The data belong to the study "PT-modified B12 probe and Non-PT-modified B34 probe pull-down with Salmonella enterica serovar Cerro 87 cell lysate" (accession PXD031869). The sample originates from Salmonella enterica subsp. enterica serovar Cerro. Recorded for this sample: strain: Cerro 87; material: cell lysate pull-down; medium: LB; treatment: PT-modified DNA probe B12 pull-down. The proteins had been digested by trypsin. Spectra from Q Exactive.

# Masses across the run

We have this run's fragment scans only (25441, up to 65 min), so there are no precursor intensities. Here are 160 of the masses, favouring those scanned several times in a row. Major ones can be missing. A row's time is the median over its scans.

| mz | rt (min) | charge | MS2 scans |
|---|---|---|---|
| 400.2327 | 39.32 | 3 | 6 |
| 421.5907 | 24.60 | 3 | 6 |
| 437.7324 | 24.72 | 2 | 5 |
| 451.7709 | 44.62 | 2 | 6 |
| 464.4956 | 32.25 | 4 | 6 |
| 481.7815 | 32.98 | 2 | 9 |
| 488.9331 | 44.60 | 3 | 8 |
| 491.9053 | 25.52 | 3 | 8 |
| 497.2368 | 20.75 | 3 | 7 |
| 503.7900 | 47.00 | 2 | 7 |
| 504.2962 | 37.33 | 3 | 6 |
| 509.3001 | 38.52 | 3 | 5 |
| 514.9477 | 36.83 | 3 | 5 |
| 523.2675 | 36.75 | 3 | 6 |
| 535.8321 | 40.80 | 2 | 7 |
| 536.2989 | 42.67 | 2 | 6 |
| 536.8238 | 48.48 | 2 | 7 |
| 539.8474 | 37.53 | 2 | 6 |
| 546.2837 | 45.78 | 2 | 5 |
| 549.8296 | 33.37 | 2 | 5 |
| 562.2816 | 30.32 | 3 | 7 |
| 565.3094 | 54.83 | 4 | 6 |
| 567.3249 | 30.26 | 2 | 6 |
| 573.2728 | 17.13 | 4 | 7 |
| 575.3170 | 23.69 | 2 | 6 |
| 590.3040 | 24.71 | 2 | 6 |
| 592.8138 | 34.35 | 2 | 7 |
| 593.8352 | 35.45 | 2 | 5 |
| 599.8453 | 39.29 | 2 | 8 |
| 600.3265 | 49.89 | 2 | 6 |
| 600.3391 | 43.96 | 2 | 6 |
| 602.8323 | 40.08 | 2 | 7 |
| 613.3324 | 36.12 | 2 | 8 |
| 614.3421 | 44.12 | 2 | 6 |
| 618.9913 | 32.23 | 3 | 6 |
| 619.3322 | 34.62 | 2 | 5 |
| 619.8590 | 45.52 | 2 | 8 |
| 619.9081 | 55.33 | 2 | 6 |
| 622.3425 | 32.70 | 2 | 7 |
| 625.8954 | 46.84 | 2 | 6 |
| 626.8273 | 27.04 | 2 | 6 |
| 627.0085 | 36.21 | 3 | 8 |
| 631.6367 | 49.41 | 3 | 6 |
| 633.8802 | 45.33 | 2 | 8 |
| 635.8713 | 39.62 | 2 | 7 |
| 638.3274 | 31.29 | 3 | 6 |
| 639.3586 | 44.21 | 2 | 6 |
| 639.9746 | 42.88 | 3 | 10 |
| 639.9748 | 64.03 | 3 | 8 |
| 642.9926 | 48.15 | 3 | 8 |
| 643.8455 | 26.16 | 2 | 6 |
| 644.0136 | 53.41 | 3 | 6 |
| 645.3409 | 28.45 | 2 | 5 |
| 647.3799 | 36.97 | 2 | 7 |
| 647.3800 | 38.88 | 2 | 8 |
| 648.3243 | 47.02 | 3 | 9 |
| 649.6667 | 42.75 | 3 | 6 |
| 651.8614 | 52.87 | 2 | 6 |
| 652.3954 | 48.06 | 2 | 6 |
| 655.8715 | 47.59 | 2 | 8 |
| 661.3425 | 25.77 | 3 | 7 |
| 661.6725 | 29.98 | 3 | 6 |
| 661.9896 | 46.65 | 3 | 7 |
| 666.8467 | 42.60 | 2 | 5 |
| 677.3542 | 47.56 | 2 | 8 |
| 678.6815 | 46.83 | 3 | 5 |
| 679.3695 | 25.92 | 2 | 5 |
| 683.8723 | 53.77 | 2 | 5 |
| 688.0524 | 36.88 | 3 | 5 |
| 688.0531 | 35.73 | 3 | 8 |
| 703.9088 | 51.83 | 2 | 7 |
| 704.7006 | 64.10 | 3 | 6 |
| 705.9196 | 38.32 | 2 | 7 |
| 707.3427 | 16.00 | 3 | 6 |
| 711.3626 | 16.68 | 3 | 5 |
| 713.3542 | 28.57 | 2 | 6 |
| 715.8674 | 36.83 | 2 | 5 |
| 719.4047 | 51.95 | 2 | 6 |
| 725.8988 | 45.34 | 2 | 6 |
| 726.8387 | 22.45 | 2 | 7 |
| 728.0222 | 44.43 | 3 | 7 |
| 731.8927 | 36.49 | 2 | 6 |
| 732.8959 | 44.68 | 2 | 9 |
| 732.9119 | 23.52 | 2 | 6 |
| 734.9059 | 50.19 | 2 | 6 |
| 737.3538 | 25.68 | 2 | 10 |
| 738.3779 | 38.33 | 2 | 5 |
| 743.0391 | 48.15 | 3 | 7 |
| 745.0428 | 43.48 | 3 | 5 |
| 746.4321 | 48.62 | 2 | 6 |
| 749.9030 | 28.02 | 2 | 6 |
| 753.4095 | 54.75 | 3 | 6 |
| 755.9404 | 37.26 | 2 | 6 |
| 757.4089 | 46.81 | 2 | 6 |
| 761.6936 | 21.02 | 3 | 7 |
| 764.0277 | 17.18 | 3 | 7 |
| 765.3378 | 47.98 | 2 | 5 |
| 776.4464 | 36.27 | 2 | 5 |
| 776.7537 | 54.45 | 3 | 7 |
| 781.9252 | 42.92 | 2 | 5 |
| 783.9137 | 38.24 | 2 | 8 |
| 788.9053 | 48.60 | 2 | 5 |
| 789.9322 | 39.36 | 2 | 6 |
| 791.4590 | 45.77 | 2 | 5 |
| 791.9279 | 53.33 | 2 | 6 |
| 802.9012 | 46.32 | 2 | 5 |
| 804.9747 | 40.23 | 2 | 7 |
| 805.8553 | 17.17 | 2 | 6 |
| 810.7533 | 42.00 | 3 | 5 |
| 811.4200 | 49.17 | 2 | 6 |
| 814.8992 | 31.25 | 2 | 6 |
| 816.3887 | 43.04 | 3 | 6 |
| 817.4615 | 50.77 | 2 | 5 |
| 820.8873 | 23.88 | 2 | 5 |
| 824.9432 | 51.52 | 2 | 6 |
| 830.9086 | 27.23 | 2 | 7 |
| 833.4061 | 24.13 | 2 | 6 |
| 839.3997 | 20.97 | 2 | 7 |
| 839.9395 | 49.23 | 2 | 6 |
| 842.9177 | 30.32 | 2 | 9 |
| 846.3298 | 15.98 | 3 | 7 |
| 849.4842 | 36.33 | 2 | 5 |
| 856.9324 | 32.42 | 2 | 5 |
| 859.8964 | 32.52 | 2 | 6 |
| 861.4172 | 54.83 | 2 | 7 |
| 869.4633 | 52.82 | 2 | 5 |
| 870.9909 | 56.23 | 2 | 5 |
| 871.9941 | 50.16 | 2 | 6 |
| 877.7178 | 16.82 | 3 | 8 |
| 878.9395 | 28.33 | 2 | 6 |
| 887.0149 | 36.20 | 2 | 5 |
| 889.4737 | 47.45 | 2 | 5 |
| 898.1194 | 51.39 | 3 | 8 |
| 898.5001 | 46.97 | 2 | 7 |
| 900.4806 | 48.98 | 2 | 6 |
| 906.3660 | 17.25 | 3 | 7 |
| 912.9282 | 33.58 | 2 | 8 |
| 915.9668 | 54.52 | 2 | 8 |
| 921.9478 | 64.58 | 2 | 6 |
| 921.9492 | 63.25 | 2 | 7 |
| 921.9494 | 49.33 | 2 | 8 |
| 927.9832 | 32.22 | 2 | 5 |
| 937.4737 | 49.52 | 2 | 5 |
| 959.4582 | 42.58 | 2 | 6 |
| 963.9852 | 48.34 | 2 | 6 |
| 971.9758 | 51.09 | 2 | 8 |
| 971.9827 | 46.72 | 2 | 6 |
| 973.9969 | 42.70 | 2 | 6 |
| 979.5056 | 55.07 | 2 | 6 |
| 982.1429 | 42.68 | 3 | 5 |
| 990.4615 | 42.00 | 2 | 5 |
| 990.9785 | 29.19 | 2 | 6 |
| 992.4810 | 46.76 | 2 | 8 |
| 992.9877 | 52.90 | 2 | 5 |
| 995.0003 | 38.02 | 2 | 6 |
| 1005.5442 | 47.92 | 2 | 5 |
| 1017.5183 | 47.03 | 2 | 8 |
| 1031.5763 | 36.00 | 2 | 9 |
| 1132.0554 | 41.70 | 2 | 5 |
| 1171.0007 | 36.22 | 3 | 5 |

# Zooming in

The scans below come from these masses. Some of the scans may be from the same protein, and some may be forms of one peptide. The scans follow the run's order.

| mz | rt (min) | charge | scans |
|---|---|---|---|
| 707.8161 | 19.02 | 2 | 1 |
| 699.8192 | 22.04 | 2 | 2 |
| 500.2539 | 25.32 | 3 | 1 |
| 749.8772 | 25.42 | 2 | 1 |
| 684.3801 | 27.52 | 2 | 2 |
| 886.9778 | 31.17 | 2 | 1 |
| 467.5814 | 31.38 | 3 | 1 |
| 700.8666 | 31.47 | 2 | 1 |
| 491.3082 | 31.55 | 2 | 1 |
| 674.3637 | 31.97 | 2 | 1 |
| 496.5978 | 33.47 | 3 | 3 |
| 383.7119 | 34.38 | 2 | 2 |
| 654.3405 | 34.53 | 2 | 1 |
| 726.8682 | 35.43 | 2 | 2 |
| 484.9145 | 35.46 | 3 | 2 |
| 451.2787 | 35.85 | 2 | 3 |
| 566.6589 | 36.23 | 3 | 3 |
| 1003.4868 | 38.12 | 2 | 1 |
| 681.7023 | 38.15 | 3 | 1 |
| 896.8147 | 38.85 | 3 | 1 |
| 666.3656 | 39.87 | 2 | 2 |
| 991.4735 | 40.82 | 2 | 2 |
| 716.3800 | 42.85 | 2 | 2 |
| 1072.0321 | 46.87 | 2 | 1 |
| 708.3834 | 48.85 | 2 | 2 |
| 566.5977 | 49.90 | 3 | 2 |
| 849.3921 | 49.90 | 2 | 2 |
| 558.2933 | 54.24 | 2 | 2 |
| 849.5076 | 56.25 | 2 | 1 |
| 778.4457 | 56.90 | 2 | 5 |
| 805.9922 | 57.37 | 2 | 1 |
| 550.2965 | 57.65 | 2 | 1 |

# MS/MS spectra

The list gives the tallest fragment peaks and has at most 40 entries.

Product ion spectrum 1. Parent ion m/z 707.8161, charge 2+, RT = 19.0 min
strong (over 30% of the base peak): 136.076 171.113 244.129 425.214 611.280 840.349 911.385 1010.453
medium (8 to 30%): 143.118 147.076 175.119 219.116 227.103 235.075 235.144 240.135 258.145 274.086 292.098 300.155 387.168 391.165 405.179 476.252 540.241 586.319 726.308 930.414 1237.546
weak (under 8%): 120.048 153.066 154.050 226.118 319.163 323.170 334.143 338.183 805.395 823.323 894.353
Interpretation: IGSM[Oxidation]VANDADSYR
Conf.: 0.99
Source protein: Ubiquinone/menaquinone biosynthesis C-methyltransferase UbiE (ubiE, P0A2K5)
Fragment assignments: 136.076 (immonium Y); 143.118 (a2); 171.113 (b2); 175.119 (y1); 235.075 (int SM[Oxidation]); 240.135 (b3-H2O); 258.145 (b3); 274.086 (int GSM[Oxidation]-H2O); 292.098 (int GSM[Oxidation]); 334.143 (int SM[Oxidation]V); 338.183 (y2); 387.168 (b4-H2O); 391.165 (int GSM[Oxidation]V); 405.179 (b4); 425.214 (y3); 540.241 (y4); 611.280 (y5); 726.308 (y6); 823.323 (y7-NH3); 840.349 (y7); 894.353 (y8-NH3); 911.385 (y8); 1010.453 (y9); 1237.546 (y12-CH4SO)

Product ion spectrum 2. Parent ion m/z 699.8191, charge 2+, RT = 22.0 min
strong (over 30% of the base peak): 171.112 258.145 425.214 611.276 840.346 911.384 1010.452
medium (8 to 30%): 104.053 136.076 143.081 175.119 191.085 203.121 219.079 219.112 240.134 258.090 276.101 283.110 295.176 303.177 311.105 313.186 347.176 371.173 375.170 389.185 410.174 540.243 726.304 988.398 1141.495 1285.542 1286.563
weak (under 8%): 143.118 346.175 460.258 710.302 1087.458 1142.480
Relative to scan 1, the neutral mass is about 15.99 Da lighter. The peaks in common include that scan's y1, y3, y4, y5, y6, y7, y8 and y9. Moved by the same mass: that scan's b4 to 389.185.
Interpretation: IGSMVANDADSYR
Conf.: 0.99
Source protein: Ubiquinone/menaquinone biosynthesis C-methyltransferase UbiE (ubiE, P0A2K5)
Fragment assignments: 104.053 (immonium M); 136.076 (immonium Y); 143.118 (a2); 171.112 (b2); 175.119 (y1); 191.085 (int SM-CO); 219.079 (int SM); 240.134 (b3-H2O); 258.090 (int GSM-H2O); 258.145 (b3); 276.101 (int GSM); 371.173 (b4-H2O); 375.170 (int GSMV); 389.185 (b4); 425.214 (y3); 540.243 (y4); 611.276 (y5); 726.304 (y6); 840.346 (y7); 911.384 (y8); 1010.452 (y9); 1141.495 (y10); 1285.542 (y12)

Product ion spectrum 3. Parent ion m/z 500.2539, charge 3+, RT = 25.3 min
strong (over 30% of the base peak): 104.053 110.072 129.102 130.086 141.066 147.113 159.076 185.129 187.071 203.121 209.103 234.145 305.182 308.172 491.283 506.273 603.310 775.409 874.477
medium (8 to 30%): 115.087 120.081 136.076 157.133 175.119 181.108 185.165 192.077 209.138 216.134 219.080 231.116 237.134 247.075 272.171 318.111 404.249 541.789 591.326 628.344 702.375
Interpretation: ADMVAHVFHSVASK
Conf.: 0.99
Source protein: Ubiquinone/menaquinone biosynthesis C-methyltransferase UbiE (ubiE, P0A2K5)
Fragment assignments: 104.053 (immonium M); 110.072 (immonium H); 120.081 (immonium F); 129.102 (y1-H2O); 130.086 (y1-NH3); 147.113 (y1); 159.076 (a2); 181.108 (int AH-CO); 187.071 (b2); 203.121 (int MV-CO); 209.103 (int AH); 209.138 (int HV-CO); 216.134 (y2-H2O); 219.080 (int DM-CO); 231.116 (int MV); 234.145 (y2); 237.134 (int HV); 247.075 (int DM); 305.182 (y3); 308.172 (int VAH); 318.111 (b3); 404.249 (y4); 491.283 (y5); 506.273 (y9(2+)); 541.789 (y10(2+)); 591.326 (y11(2+)); 628.344 (y6); 775.409 (y7); 874.477 (y8)

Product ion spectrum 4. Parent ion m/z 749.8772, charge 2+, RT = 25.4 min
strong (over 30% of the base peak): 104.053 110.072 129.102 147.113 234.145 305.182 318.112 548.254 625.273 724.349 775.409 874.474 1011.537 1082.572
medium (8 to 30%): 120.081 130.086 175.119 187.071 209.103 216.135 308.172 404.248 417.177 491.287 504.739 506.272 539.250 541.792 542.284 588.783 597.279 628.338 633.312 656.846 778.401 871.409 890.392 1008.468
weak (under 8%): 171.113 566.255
Same neutral mass as scan 3, in a different charge state and at about the same time. Shared peaks include that scan's y3, y4, y5, y6, y7, y8, y9(2+) and y10(2+).
Interpretation: ADMVAHVFHSVASK
Conf.: 0.99
Source protein: Ubiquinone/menaquinone biosynthesis C-methyltransferase UbiE (ubiE, P0A2K5)
Fragment assignments: 104.053 (immonium M); 110.072 (immonium H); 120.081 (immonium F); 129.102 (y1-H2O); 130.086 (y1-NH3); 147.113 (y1); 171.113 (int VA); 187.071 (b2); 209.103 (int AH); 216.135 (y2-H2O); 234.145 (y2); 305.182 (y3); 308.172 (int VAH); 318.112 (b3); 404.248 (y4); 417.177 (b4); 491.287 (y5); 504.739 (b9(2+)); 506.272 (y9(2+)); 539.250 (b10-H2O(2+)); 541.792 (y10(2+)); 548.254 (b10(2+)); 588.783 (b11-H2O(2+)); 597.279 (a6); 625.273 (b6); 628.338 (y6); 633.312 (b12(2+)); 656.846 (y12(2+)); 724.349 (b7); 775.409 (y7); 871.409 (b8); 874.474 (y8); 1008.468 (b9); 1011.537 (y9); 1082.572 (y10)

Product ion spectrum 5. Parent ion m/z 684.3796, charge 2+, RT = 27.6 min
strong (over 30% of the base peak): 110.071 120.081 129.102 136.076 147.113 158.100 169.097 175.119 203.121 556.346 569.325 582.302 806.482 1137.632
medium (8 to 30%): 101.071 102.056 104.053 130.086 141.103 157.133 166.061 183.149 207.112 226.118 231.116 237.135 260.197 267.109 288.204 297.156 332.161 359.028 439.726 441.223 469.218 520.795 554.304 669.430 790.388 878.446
Interpretation: unidentified

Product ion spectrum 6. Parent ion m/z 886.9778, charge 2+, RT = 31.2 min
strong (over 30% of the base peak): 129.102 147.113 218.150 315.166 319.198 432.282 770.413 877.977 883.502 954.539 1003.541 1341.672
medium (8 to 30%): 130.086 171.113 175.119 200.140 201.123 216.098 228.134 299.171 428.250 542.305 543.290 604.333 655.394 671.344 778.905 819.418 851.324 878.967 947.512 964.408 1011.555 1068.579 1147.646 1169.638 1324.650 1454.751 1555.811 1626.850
Interpretation: RGQTVLDLAGGTGDLTAK
Conf.: 0.99
Source protein: Ubiquinone/menaquinone biosynthesis C-methyltransferase UbiE (ubiE, P0A2K5)
Fragment assignments: 129.102 (y1-H2O); 130.086 (y1-NH3); 147.113 (y1); 200.140 (y2-H2O); 201.123 (y2-NH3); 216.098 (int GGT); 218.150 (y2); 299.171 (int LAGG); 319.198 (y3); 432.282 (y4); 542.305 (b5); 604.333 (y6); 655.394 (b6); 671.344 (b14(2+)); 770.413 (b7); 819.418 (y9); 877.977 (prec-H2O(2+)); 883.502 (b8); 954.539 (b9); 1003.541 (y11); 1011.555 (b10); 1068.579 (b11); 1169.638 (b12); 1324.650 (b14-NH3); 1341.672 (b14); 1454.751 (b15); 1555.811 (b16); 1626.850 (b17)

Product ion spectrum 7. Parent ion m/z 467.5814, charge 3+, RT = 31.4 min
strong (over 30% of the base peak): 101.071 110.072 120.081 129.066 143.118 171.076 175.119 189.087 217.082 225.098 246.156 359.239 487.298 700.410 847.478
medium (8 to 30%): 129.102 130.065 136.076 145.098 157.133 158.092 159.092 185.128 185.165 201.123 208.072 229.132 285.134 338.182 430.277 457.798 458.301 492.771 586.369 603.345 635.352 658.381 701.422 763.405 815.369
Interpretation: TDLSHFNVGAIAR
Conf.: 0.99
Source protein: Cytidine deaminase (cdd, Q8ZNM0)
Fragment assignments: 101.071 (int GA-CO); 110.072 (immonium H); 120.081 (immonium F); 129.066 (int GA); 157.133 (int AI-CO); 158.092 (y1-NH3); 175.119 (y1); 185.128 (int AI); 189.087 (a2); 201.123 (int LS); 217.082 (b2); 225.098 (int SH); 229.132 (y2-NH3); 246.156 (y2); 285.134 (int HF); 338.182 (int LSH); 359.239 (y3); 430.277 (y4); 487.298 (y5); 492.771 (y9(2+)); 586.369 (y6); 700.410 (y7); 815.369 (b7); 847.478 (y8)

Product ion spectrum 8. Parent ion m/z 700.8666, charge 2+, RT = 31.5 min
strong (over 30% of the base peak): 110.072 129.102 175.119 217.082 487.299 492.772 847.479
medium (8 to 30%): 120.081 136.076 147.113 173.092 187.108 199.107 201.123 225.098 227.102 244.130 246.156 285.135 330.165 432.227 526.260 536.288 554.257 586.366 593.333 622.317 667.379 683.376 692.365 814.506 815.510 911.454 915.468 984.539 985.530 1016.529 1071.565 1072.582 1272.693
The same neutral mass as scan 7, at another charge and at about the same time. The peaks in common include scan 7's b2, y1, y2, y5, y6, y8 and y9(2+).
Interpretation: TDLSHFNVGAIAR
Conf.: 0.99
Source protein: Cytidine deaminase (cdd, Q8ZNM0)
Fragment assignments: 110.072 (immonium H); 120.081 (immonium F); 175.119 (y1); 201.123 (int LS); 217.082 (b2); 225.098 (int SH); 246.156 (y2); 285.135 (int HF); 330.165 (b3); 487.299 (y5); 492.772 (y9(2+)); 526.260 (a5); 536.288 (y10(2+)); 554.257 (b5); 586.366 (y6); 847.479 (y8); 984.539 (y9); 1071.565 (y10)

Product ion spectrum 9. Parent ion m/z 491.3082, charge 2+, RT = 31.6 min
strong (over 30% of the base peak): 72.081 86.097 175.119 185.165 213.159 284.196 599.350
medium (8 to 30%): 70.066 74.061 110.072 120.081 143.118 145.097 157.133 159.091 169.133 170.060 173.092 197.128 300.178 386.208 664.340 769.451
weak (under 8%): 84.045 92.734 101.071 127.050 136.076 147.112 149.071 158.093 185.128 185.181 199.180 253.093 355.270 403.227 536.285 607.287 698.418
Interpretation: unassigned

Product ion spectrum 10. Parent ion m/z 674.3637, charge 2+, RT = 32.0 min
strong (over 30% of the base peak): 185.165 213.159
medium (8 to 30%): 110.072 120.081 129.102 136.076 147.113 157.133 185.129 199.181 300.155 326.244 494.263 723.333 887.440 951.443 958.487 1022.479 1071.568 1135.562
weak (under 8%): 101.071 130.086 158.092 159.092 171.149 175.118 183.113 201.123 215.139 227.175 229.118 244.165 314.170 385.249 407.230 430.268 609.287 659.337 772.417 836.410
Interpretation: VILADINDSM[Oxidation]LK
Conf.: 0.99
Source protein: Ubiquinone/menaquinone biosynthesis C-methyltransferase UbiE (ubiE, P0A2K5)
Fragment assignments: 129.102 (y1-H2O); 130.086 (y1-NH3); 147.113 (y1); 157.133 (int LA-CO); 185.129 (int LA); 185.165 (a2); 199.181 (int IL-CO); 201.123 (int DI-CO); 213.159 (b2); 227.175 (int IL); 229.118 (int DI); 300.155 (int LAD); 326.244 (b3); 407.230 (y3); 430.268 (y4-CH4SO); 494.263 (y4); 609.287 (y5); 659.337 (y6-CH4SO); 723.333 (y6); 772.417 (y7-CH4SO); 836.410 (y7); 887.440 (y8-CH4SO); 951.443 (y8); 958.487 (y9-CH4SO); 1022.479 (y9); 1071.568 (y10-CH4SO); 1135.562 (y10)

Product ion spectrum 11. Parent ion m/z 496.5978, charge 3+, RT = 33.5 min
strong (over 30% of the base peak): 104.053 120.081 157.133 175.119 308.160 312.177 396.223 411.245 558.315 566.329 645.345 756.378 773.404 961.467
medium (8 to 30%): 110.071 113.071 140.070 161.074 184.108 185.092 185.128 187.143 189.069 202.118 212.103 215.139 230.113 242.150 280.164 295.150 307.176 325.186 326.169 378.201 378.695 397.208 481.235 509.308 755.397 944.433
Interpretation: unknown

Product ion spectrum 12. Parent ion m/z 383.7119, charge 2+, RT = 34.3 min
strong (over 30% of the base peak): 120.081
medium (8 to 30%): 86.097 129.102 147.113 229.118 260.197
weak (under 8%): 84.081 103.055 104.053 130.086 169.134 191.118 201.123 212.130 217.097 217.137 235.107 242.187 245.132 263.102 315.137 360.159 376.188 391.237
Interpretation: unassigned

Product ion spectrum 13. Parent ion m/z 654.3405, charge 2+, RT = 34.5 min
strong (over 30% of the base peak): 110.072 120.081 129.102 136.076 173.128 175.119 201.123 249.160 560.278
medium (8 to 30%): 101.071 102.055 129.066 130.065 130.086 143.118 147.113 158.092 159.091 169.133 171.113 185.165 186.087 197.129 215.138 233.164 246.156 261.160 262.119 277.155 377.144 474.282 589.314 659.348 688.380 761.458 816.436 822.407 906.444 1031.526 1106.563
Interpretation: YLSQQVDIWR
Conf.: 0.95
Source protein: Transcriptional regulator (A6E75_02050, A0A2T9QDE0)
Fragment assignments: 101.071 (immonium Q); 136.076 (immonium Y); 158.092 (y1-NH3); 159.091 (immonium W); 175.119 (y1); 249.160 (a2); 277.155 (b2); 474.282 (y3); 589.314 (y4); 688.380 (y5); 816.436 (y6); 1031.526 (y8)

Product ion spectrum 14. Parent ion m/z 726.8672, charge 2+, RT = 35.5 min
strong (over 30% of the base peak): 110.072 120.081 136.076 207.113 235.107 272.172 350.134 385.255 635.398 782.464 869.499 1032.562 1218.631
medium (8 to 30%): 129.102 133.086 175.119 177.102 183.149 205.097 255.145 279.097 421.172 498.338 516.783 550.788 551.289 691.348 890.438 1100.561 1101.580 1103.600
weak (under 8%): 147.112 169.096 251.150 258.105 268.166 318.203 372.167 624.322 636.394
Interpretation: AYDAYSFHILPR
Conf.: 0.99
Source protein: Ubiquinone/menaquinone biosynthesis C-methyltransferase UbiE (ubiE, P0A2K5)
Fragment assignments: 110.072 (immonium H); 120.081 (immonium F); 136.076 (immonium Y); 175.119 (y1); 207.113 (a2); 235.107 (b2); 251.150 (int HI); 255.145 (y2-NH3); 272.172 (y2); 279.097 (int YD); 350.134 (b3); 372.167 (int SFH); 385.255 (y3); 421.172 (b4); 498.338 (y4); 516.783 (y8(2+)); 635.398 (y5); 691.348 (y11(2+)); 782.464 (y6); 869.499 (y7); 1032.562 (y8); 1103.600 (y9); 1218.631 (y10)

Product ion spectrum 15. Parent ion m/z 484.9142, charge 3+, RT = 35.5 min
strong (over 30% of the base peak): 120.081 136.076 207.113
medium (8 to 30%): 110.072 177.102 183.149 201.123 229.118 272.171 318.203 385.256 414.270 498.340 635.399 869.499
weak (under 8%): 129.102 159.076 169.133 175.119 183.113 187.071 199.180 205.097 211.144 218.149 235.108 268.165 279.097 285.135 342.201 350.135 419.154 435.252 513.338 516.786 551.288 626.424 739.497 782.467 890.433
The same neutral mass as scan 14, at another charge and at about the same time. Recurring here: scan 14's y1, y2, y3, y4, y5, y6, y7 and y8(2+).
Interpretation: AYDAYSFHILPR
Conf.: 0.99
Source protein: Ubiquinone/menaquinone biosynthesis C-methyltransferase UbiE (ubiE, P0A2K5)
Fragment assignments: 110.072 (immonium H); 120.081 (immonium F); 136.076 (immonium Y); 159.076 (int DA-CO); 175.119 (y1); 183.149 (int LP-CO); 187.071 (int DA); 207.113 (a2); 211.144 (int LP); 235.108 (b2); 272.171 (y2); 279.097 (int YD); 285.135 (int FH); 318.203 (y5(2+)); 350.135 (b3); 385.256 (y3); 435.252 (y7(2+)); 498.340 (y4); 516.786 (y8(2+)); 635.399 (y5); 782.467 (y6); 869.499 (y7)

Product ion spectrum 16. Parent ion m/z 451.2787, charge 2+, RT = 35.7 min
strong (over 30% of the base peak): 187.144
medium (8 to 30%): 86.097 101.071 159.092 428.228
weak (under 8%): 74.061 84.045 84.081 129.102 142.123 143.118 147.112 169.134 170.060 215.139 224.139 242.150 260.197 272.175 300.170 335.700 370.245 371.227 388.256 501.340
Interpretation: TWLLQIK
Conf.: 0.80
Source protein: Uncharacterized protein (C9E94_23605, A0A659JNK6), if the peptide is right
Fragment assignments: 74.061 (a1); 84.045 (immonium Q-NH3); 84.081 (immonium K-NH3); 86.097 (immonium L/I); 101.071 (immonium Q); 129.102 (y1-H2O); 147.112 (y1); 159.092 (immonium W); 260.197 (y2); 370.245 (y3-H2O); 371.227 (y3-NH3); 388.256 (y3); 501.340 (y4)

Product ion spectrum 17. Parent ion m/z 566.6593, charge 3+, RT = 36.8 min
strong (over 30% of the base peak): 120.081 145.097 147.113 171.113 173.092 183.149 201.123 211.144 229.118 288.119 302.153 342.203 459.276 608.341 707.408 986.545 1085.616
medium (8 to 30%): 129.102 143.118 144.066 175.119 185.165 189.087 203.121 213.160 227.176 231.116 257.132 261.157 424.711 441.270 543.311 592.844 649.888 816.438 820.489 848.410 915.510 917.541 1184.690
Interpretation: no peptide assigned

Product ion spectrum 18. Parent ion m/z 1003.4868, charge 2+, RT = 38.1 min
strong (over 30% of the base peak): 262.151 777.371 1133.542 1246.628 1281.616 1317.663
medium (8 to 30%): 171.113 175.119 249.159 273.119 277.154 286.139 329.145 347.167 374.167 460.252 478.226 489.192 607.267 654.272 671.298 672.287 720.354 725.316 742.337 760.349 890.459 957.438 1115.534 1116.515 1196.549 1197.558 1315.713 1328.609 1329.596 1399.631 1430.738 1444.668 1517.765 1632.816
Interpretation: TGNTDSLALENIGLETDSR
Conf.: 0.99
Source protein: Soluble pyridine nucleotide transhydrogenase (sthA, P66008)
Fragment assignments: 171.113 (int IG); 175.119 (y1); 262.151 (y2); 273.119 (b3); 374.167 (b4); 478.226 (y4); 489.192 (b5); 607.267 (y5); 671.298 (b7-H2O); 672.287 (b7-NH3); 720.354 (y6); 742.337 (b8-H2O); 760.349 (b8); 777.371 (y7); 890.459 (y8); 1115.534 (y10-H2O); 1116.515 (b11); 1133.542 (y10); 1246.628 (y11); 1317.663 (y12); 1430.738 (y13); 1517.765 (y14); 1632.816 (y15)

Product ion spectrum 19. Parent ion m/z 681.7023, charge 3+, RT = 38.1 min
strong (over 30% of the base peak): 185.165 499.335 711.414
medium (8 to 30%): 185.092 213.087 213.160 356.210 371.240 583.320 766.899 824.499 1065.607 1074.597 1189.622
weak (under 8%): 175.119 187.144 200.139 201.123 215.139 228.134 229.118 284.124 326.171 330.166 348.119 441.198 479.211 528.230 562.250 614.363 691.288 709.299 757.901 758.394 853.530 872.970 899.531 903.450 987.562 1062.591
Interpretation: no reliable match

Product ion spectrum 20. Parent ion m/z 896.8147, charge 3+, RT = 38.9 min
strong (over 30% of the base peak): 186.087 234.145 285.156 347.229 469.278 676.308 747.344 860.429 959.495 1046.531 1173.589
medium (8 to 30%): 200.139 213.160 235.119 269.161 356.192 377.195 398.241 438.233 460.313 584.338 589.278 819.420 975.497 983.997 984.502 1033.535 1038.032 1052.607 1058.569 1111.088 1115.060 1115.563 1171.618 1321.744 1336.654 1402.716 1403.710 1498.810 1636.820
Interpretation: no confident match
Seems to contain ions of: GGDLNYDVVIASPDAMR/2 at m/z 896.93, with 377.195 (y3); 589.278 (y5); 676.308 (y6); 747.344 (y7); 860.429 (y8); 959.495 (y9); 1058.569 (y10); 1173.589 (y11); 1336.654 (y12)

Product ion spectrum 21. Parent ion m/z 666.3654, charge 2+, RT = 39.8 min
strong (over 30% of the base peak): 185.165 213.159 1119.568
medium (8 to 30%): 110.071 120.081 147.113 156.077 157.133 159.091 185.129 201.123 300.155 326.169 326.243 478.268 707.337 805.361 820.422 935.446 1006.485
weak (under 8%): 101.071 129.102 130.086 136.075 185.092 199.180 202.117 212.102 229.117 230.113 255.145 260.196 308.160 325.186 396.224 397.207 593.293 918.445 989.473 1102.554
Relative to scan 10, this peptide measures about 16.00 Da lighter. Recurring here: scan 10's b2, b3 and y1. Shifted by that mass: scan 10's y4 to 478.268, y5 to 593.293, y6 to 707.337, y7 to 820.422, y8 to 935.446.
Interpretation: VILADINDSMLK
Conf.: 0.99
Source protein: Ubiquinone/menaquinone biosynthesis C-methyltransferase UbiE (ubiE, P0A2K5)
Fragment assignments: 129.102 (y1-H2O); 130.086 (y1-NH3); 147.113 (y1); 157.133 (int LA-CO); 185.129 (int LA); 185.165 (a2); 201.123 (int DI-CO); 213.159 (b2); 229.117 (int DI); 260.196 (y2); 300.155 (int LAD); 326.243 (b3); 478.268 (y4); 593.293 (y5); 707.337 (y6); 820.422 (y7); 935.446 (y8); 1006.485 (y9); 1119.568 (y10)

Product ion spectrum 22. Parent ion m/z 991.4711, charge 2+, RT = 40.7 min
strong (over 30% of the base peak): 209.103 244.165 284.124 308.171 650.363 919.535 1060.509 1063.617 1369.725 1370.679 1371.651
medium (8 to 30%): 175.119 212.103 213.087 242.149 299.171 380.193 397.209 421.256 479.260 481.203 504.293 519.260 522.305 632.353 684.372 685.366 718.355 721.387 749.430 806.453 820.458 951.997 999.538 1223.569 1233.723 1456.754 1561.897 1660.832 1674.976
Interpretation: none found
Seems to contain ions of: AHVLTQVGLPNPAVLEVPK/2 at m/z 991.58, with 209.103 (b2); 244.165 (y2); 308.171 (b3); 421.256 (b4); 522.305 (b5); 650.363 (b6); 749.430 (b7); 806.453 (b8); 919.535 (b9); 1063.617 (y10); 1233.723 (y12); 1561.897 (y15); 1674.976 (y16)

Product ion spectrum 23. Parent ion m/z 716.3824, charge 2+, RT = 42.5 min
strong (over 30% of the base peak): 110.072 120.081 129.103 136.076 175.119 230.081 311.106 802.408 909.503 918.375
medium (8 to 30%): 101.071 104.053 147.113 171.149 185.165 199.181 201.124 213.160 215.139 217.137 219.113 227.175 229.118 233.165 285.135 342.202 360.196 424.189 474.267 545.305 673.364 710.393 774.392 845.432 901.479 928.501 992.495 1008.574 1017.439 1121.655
Interpretation: YM[Oxidation]LVASAIGSLYK
Conf.: 0.90
Source protein: L-serine dehydratase (A6E75_07740, A0A2T9QBW1)
Fragment assignments: 104.053 (immonium M); 129.103 (y1-H2O); 136.076 (immonium Y); 147.113 (y1); 311.106 (b2); 360.196 (int M[Oxidation]LV); 424.189 (b3); 909.503 (y9); 1008.574 (y10); 1121.655 (y11)

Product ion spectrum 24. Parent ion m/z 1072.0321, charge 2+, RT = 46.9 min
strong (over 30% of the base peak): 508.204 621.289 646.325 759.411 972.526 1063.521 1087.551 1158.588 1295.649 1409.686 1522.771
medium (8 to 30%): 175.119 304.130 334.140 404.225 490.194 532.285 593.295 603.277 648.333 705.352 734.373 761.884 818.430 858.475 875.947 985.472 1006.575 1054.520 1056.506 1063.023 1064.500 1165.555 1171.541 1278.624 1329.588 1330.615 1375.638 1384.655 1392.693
Interpretation: SSFADILNHADNVINQQTR
Conf.: 0.99
Source protein: Soluble pyridine nucleotide transhydrogenase (sthA, P66008)
Fragment assignments: 175.119 (y1); 304.130 (b3-H2O); 334.140 (int FAD); 404.225 (y3); 490.194 (b5-H2O); 508.204 (b5); 532.285 (y4); 593.295 (a6); 603.277 (b6-H2O); 621.289 (b6); 646.325 (y5); 648.333 (y11(2+)); 705.352 (y12(2+)); 734.373 (b7); 759.411 (y6); 761.884 (y13(2+)); 818.430 (y14(2+)); 858.475 (y7); 875.947 (y15(2+)); 972.526 (y8); 985.472 (b9); 1056.506 (b10); 1063.023 (prec-H2O(2+)); 1063.521 (prec-NH3(2+)); 1087.551 (y9); 1158.588 (y10); 1171.541 (b11); 1278.624 (y11-NH3); 1295.649 (y11); 1384.655 (b13); 1409.686 (y12); 1522.771 (y13)

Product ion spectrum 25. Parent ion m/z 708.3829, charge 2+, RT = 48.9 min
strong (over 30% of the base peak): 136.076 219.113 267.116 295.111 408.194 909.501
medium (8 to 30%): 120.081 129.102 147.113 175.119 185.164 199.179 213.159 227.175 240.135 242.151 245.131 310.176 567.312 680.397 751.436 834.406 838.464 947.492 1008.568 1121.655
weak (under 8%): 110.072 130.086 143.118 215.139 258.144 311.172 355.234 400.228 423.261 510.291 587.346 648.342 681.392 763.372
Compared with scan 23, the neutral mass is about 16.00 Da lighter. Shared peaks include scan 23's y1, y9, y10 and y11. Moved by the same mass: that scan's b2 to 295.111, b3 to 408.194.
Interpretation: YMLVASAIGSLYK
Conf.: 0.99
Source protein: L-serine dehydratase (A6E75_07740, A0A2T9QBW1)
Fragment assignments: 129.102 (y1-H2O); 130.086 (y1-NH3); 136.076 (immonium Y); 147.113 (y1); 185.164 (int LV-CO); 213.159 (int LV); 240.135 (int VAS-H2O); 242.151 (int AIG); 245.131 (int ML); 258.144 (int VAS); 267.116 (a2); 295.111 (b2); 310.176 (y2); 408.194 (b3); 423.261 (y3); 510.291 (y4); 567.312 (y5); 680.397 (y6); 751.436 (y7); 838.464 (y8); 909.501 (y9); 1008.568 (y10); 1121.655 (y11)

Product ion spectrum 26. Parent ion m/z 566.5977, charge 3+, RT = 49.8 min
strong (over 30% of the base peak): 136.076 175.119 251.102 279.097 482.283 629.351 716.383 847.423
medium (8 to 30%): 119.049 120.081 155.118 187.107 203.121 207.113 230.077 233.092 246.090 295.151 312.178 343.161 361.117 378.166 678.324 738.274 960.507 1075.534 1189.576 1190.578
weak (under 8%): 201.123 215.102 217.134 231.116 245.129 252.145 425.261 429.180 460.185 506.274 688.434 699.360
Interpretation: YDVMNDLMSFGIHR
Conf.: 0.99
Source protein: Ubiquinone/menaquinone biosynthesis C-methyltransferase UbiE (ubiE, P0A2K5)
Fragment assignments: 120.081 (immonium F); 136.076 (immonium Y); 175.119 (y1); 187.107 (int DV-CO); 203.121 (int VM-CO); 215.102 (int DV); 230.077 (int ND); 231.116 (int VM); 246.090 (int MN); 251.102 (a2); 279.097 (b2); 295.151 (y2-NH3); 312.178 (y2); 343.161 (int NDL); 361.117 (int MND); 378.166 (b3); 425.261 (y3); 460.185 (int DVMN); 482.283 (y4); 629.351 (y5); 699.360 (y6-NH3); 716.383 (y6); 738.274 (b6); 847.423 (y7); 960.507 (y8); 1075.534 (y9); 1189.576 (y10); 1190.578 (y10 M+1)

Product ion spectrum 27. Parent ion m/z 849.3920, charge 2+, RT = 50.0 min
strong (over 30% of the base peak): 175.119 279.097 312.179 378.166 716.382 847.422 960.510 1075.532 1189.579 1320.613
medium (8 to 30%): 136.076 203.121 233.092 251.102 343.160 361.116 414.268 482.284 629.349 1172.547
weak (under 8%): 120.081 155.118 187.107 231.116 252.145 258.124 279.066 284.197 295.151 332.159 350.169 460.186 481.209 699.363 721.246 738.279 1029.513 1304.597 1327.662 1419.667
The same neutral mass as scan 26, at another charge and at about the same time. The peaks in common include scan 26's y2, y4, y5, y6, y7, y8, y9 and y10.
Interpretation: YDVMNDLMSFGIHR
Conf.: 0.99
Source protein: Ubiquinone/menaquinone biosynthesis C-methyltransferase UbiE (ubiE, P0A2K5)
Fragment assignments: 120.081 (immonium F); 136.076 (immonium Y); 175.119 (y1); 203.121 (int VM-CO); 231.116 (int VM); 251.102 (a2); 279.097 (b2); 295.151 (y2-NH3); 312.179 (y2); 343.160 (int NDL); 350.169 (a3); 361.116 (int MND); 378.166 (b3); 460.186 (int DVMN); 482.284 (y4); 629.349 (y5); 699.363 (y6-NH3); 716.382 (y6); 721.246 (b6-NH3); 738.279 (b6); 847.422 (y7); 960.510 (y8); 1075.532 (y9); 1172.547 (y10-NH3); 1189.579 (y10); 1320.613 (y11)

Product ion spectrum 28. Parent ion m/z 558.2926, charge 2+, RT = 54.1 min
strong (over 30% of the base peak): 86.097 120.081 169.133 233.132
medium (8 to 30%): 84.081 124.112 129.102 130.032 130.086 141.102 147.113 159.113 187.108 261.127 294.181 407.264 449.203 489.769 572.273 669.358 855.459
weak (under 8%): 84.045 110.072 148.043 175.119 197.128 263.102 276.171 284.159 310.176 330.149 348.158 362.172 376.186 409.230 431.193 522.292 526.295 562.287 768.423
Interpretation: M[Oxidation]ISVFDIFK
Conf.: 0.99
Source protein: L-serine dehydratase (A6E75_07740, A0A2T9QBW1)
Fragment assignments: 84.081 (immonium K-NH3); 86.097 (immonium L/I); 120.081 (immonium F); 129.102 (y1-H2O); 130.086 (y1-NH3); 147.113 (y1); 159.113 (int SV-CO); 187.108 (int SV); 197.128 (b2-CH4SO); 233.132 (a2); 261.127 (b2); 263.102 (int FD); 276.171 (y2-H2O); 284.159 (b3-CH4SO); 294.181 (y2); 330.149 (b3-H2O); 348.158 (b3); 362.172 (int VFD); 376.186 (int FDI); 407.264 (y3); 449.203 (int SVFD); 522.292 (y4); 526.295 (prec-CH4SO(2+)); 669.358 (y5); 768.423 (y6); 855.459 (y7)

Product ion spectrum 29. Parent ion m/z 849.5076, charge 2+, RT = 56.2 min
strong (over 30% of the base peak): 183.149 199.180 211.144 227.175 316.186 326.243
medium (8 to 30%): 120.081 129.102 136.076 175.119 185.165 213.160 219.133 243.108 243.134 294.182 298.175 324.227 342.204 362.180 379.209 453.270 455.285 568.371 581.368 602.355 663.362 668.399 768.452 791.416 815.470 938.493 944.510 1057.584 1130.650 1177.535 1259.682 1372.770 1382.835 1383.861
Interpretation: LLVLEFSKPIIEPLS
Conf.: 0.99
Source protein: Ubiquinone/menaquinone biosynthesis C-methyltransferase UbiE (ubiE, P0A2K5)
Fragment assignments: 120.081 (immonium F); 183.149 (int PI-CO); 185.165 (int LV-CO); 199.180 (a2); 211.144 (int PI); 213.160 (int LV); 219.133 (y2); 227.175 (b2); 243.134 (int LE); 298.175 (y3-H2O); 316.186 (y3); 324.227 (int PII); 326.243 (b3); 342.204 (int VLE); 453.270 (int PIIE); 455.285 (int LVLE); 568.371 (b5); 768.452 (y7); 1130.650 (y10); 1259.682 (y11); 1372.770 (y12); 1382.835 (b12)

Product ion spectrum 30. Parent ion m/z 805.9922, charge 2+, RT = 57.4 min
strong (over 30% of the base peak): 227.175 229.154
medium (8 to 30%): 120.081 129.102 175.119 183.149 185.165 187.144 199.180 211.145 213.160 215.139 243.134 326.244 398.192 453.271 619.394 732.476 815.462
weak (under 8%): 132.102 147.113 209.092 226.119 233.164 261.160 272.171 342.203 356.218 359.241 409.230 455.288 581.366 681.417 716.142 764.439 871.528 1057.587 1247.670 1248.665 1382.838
Relative to scan 29, the neutral mass is about 87.03 Da lighter. The peaks in common include that scan's b2, b3 and b12. Moved by the same mass: that scan's y2 to 132.102 (y1 here), y3 to 229.154 (y2 here), y7 to 681.417 (y6 here).
Interpretation: LLVLEFSKPIIEPL
Conf.: 0.80
Source protein: Ubiquinone/menaquinone biosynthesis C-methyltransferase UbiE (ubiE, P0A2K5), if the peptide is right
Fragment assignments: 120.081 (immonium F); 132.102 (y1); 185.165 (int LV-CO); 199.180 (a2); 211.145 (y2-H2O); 213.160 (int LV); 215.139 (int LE-CO); 227.175 (b2); 229.154 (y2); 243.134 (int LE); 326.244 (b3); 342.203 (int VLE); 356.218 (int IIE); 453.271 (y4-H2O); 455.288 (int LVLE); 681.417 (y6); 1382.838 (b12)

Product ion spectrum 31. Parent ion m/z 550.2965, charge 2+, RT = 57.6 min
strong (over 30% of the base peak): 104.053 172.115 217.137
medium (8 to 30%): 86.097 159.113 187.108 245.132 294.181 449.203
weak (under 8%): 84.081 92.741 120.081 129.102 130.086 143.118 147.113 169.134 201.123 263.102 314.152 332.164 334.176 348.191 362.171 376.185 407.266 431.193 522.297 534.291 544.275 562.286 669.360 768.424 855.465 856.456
Relative to scan 28, this peptide measures about 15.99 Da lighter. The peaks in common include scan 28's y1, y2, y3, y4, y5, y6 and y7. Shifted by that mass: scan 28's b2 to 245.132, b3 to 332.164.
Interpretation: MISVFDIFK
Conf.: 0.99
Source protein: L-serine dehydratase (A6E75_07740, A0A2T9QBW1)
Fragment assignments: 84.081 (immonium K-NH3); 86.097 (immonium L/I); 104.053 (immonium M); 120.081 (immonium F); 129.102 (y1-H2O); 130.086 (y1-NH3); 147.113 (y1); 159.113 (int SV-CO); 187.108 (int SV); 201.123 (int IS); 217.137 (a2); 245.132 (b2); 263.102 (int FD); 294.181 (y2); 314.152 (b3-H2O); 332.164 (b3); 334.176 (int SVF); 362.171 (int VFD); 376.185 (int FDI); 407.266 (y3); 449.203 (int SVFD); 522.297 (y4); 669.360 (y5); 768.424 (y6); 855.465 (y7)

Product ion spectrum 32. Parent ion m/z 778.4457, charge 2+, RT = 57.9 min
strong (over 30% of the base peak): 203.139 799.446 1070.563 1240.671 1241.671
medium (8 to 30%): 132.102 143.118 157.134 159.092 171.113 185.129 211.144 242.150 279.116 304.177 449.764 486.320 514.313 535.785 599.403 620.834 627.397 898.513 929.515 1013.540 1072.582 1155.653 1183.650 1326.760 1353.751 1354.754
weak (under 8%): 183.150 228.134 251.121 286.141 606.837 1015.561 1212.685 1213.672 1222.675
Interpretation: unknown

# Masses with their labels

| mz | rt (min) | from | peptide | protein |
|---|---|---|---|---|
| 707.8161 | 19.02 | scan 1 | IGSM[Oxidation]VANDADSYR | ubiE |
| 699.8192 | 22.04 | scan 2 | IGSMVANDADSYR | ubiE |
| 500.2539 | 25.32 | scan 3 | ADMVAHVFHSVASK | ubiE |
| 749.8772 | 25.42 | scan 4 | ADMVAHVFHSVASK | ubiE |
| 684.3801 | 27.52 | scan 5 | unknown | - |
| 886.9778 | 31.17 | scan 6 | RGQTVLDLAGGTGDLTAK | ubiE |
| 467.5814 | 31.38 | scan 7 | TDLSHFNVGAIAR | cdd |
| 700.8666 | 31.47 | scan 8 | TDLSHFNVGAIAR | cdd |
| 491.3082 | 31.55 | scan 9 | unknown | - |
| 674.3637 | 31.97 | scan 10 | VILADINDSM[Oxidation]LK | ubiE |
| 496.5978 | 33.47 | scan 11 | unknown | - |
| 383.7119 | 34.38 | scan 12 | unknown | - |
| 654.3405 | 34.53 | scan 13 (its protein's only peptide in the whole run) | YLSQQVDIWR | Transcriptional regulator (A0A2T9QDE0) (rests on one peptide) |
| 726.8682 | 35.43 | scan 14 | AYDAYSFHILPR | ubiE |
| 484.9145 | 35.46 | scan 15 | AYDAYSFHILPR | ubiE |
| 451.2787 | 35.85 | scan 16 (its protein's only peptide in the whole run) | TWLLQIK (uncertain) | Uncharacterized protein (A0A659JNK6), if the peptide is right (rests on one peptide) |
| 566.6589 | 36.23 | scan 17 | unknown | - |
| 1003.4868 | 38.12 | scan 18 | TGNTDSLALENIGLETDSR | sthA |
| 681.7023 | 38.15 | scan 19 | unknown | - |
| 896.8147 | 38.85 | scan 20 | unknown | - |
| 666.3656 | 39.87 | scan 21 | VILADINDSMLK | ubiE |
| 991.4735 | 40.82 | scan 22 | unknown | - |
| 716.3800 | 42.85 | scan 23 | YM[Oxidation]LVASAIGSLYK | L-serine dehydratase (A0A2T9QBW1) |
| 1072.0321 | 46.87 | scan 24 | SSFADILNHADNVINQQTR | sthA |
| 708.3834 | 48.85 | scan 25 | YMLVASAIGSLYK | L-serine dehydratase (A0A2T9QBW1) |
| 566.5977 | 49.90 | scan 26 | YDVMNDLMSFGIHR | ubiE |
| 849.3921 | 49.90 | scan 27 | YDVMNDLMSFGIHR | ubiE |
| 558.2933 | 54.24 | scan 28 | M[Oxidation]ISVFDIFK | L-serine dehydratase (A0A2T9QBW1) |
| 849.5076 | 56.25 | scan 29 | LLVLEFSKPIIEPLS | ubiE |
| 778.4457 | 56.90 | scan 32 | unknown | - |
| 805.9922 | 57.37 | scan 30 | LLVLEFSKPIIEPL (uncertain) | ubiE, if the peptide is right |
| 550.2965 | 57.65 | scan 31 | MISVFDIFK | L-serine dehydratase (A0A2T9QBW1) |

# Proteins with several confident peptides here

- Scans 1, 2, 3, 4, 6, 10, 14, 15, 21, 26, 27 and 29: 7 peptides of Ubiquinone/menaquinone biosynthesis C-methyltransferase UbiE (ubiE, P0A2K5). These scans cover residues 22-49, 63-80, 91-102, 166-180 and 182-206 of its 251 residues. Scan 30 may belong here too.
- Scans 18 and 24: 2 peptides of Soluble pyridine nucleotide transhydrogenase (sthA, P66008). These scans cover residues 81-99 and 272-290 of its 466 residues.
- Scans 23, 25, 28 and 31: 2 peptides of L-serine dehydratase (A6E75_07740, A0A2T9QBW1). These scans cover residues 1-9 and 315-327 of its 455 residues.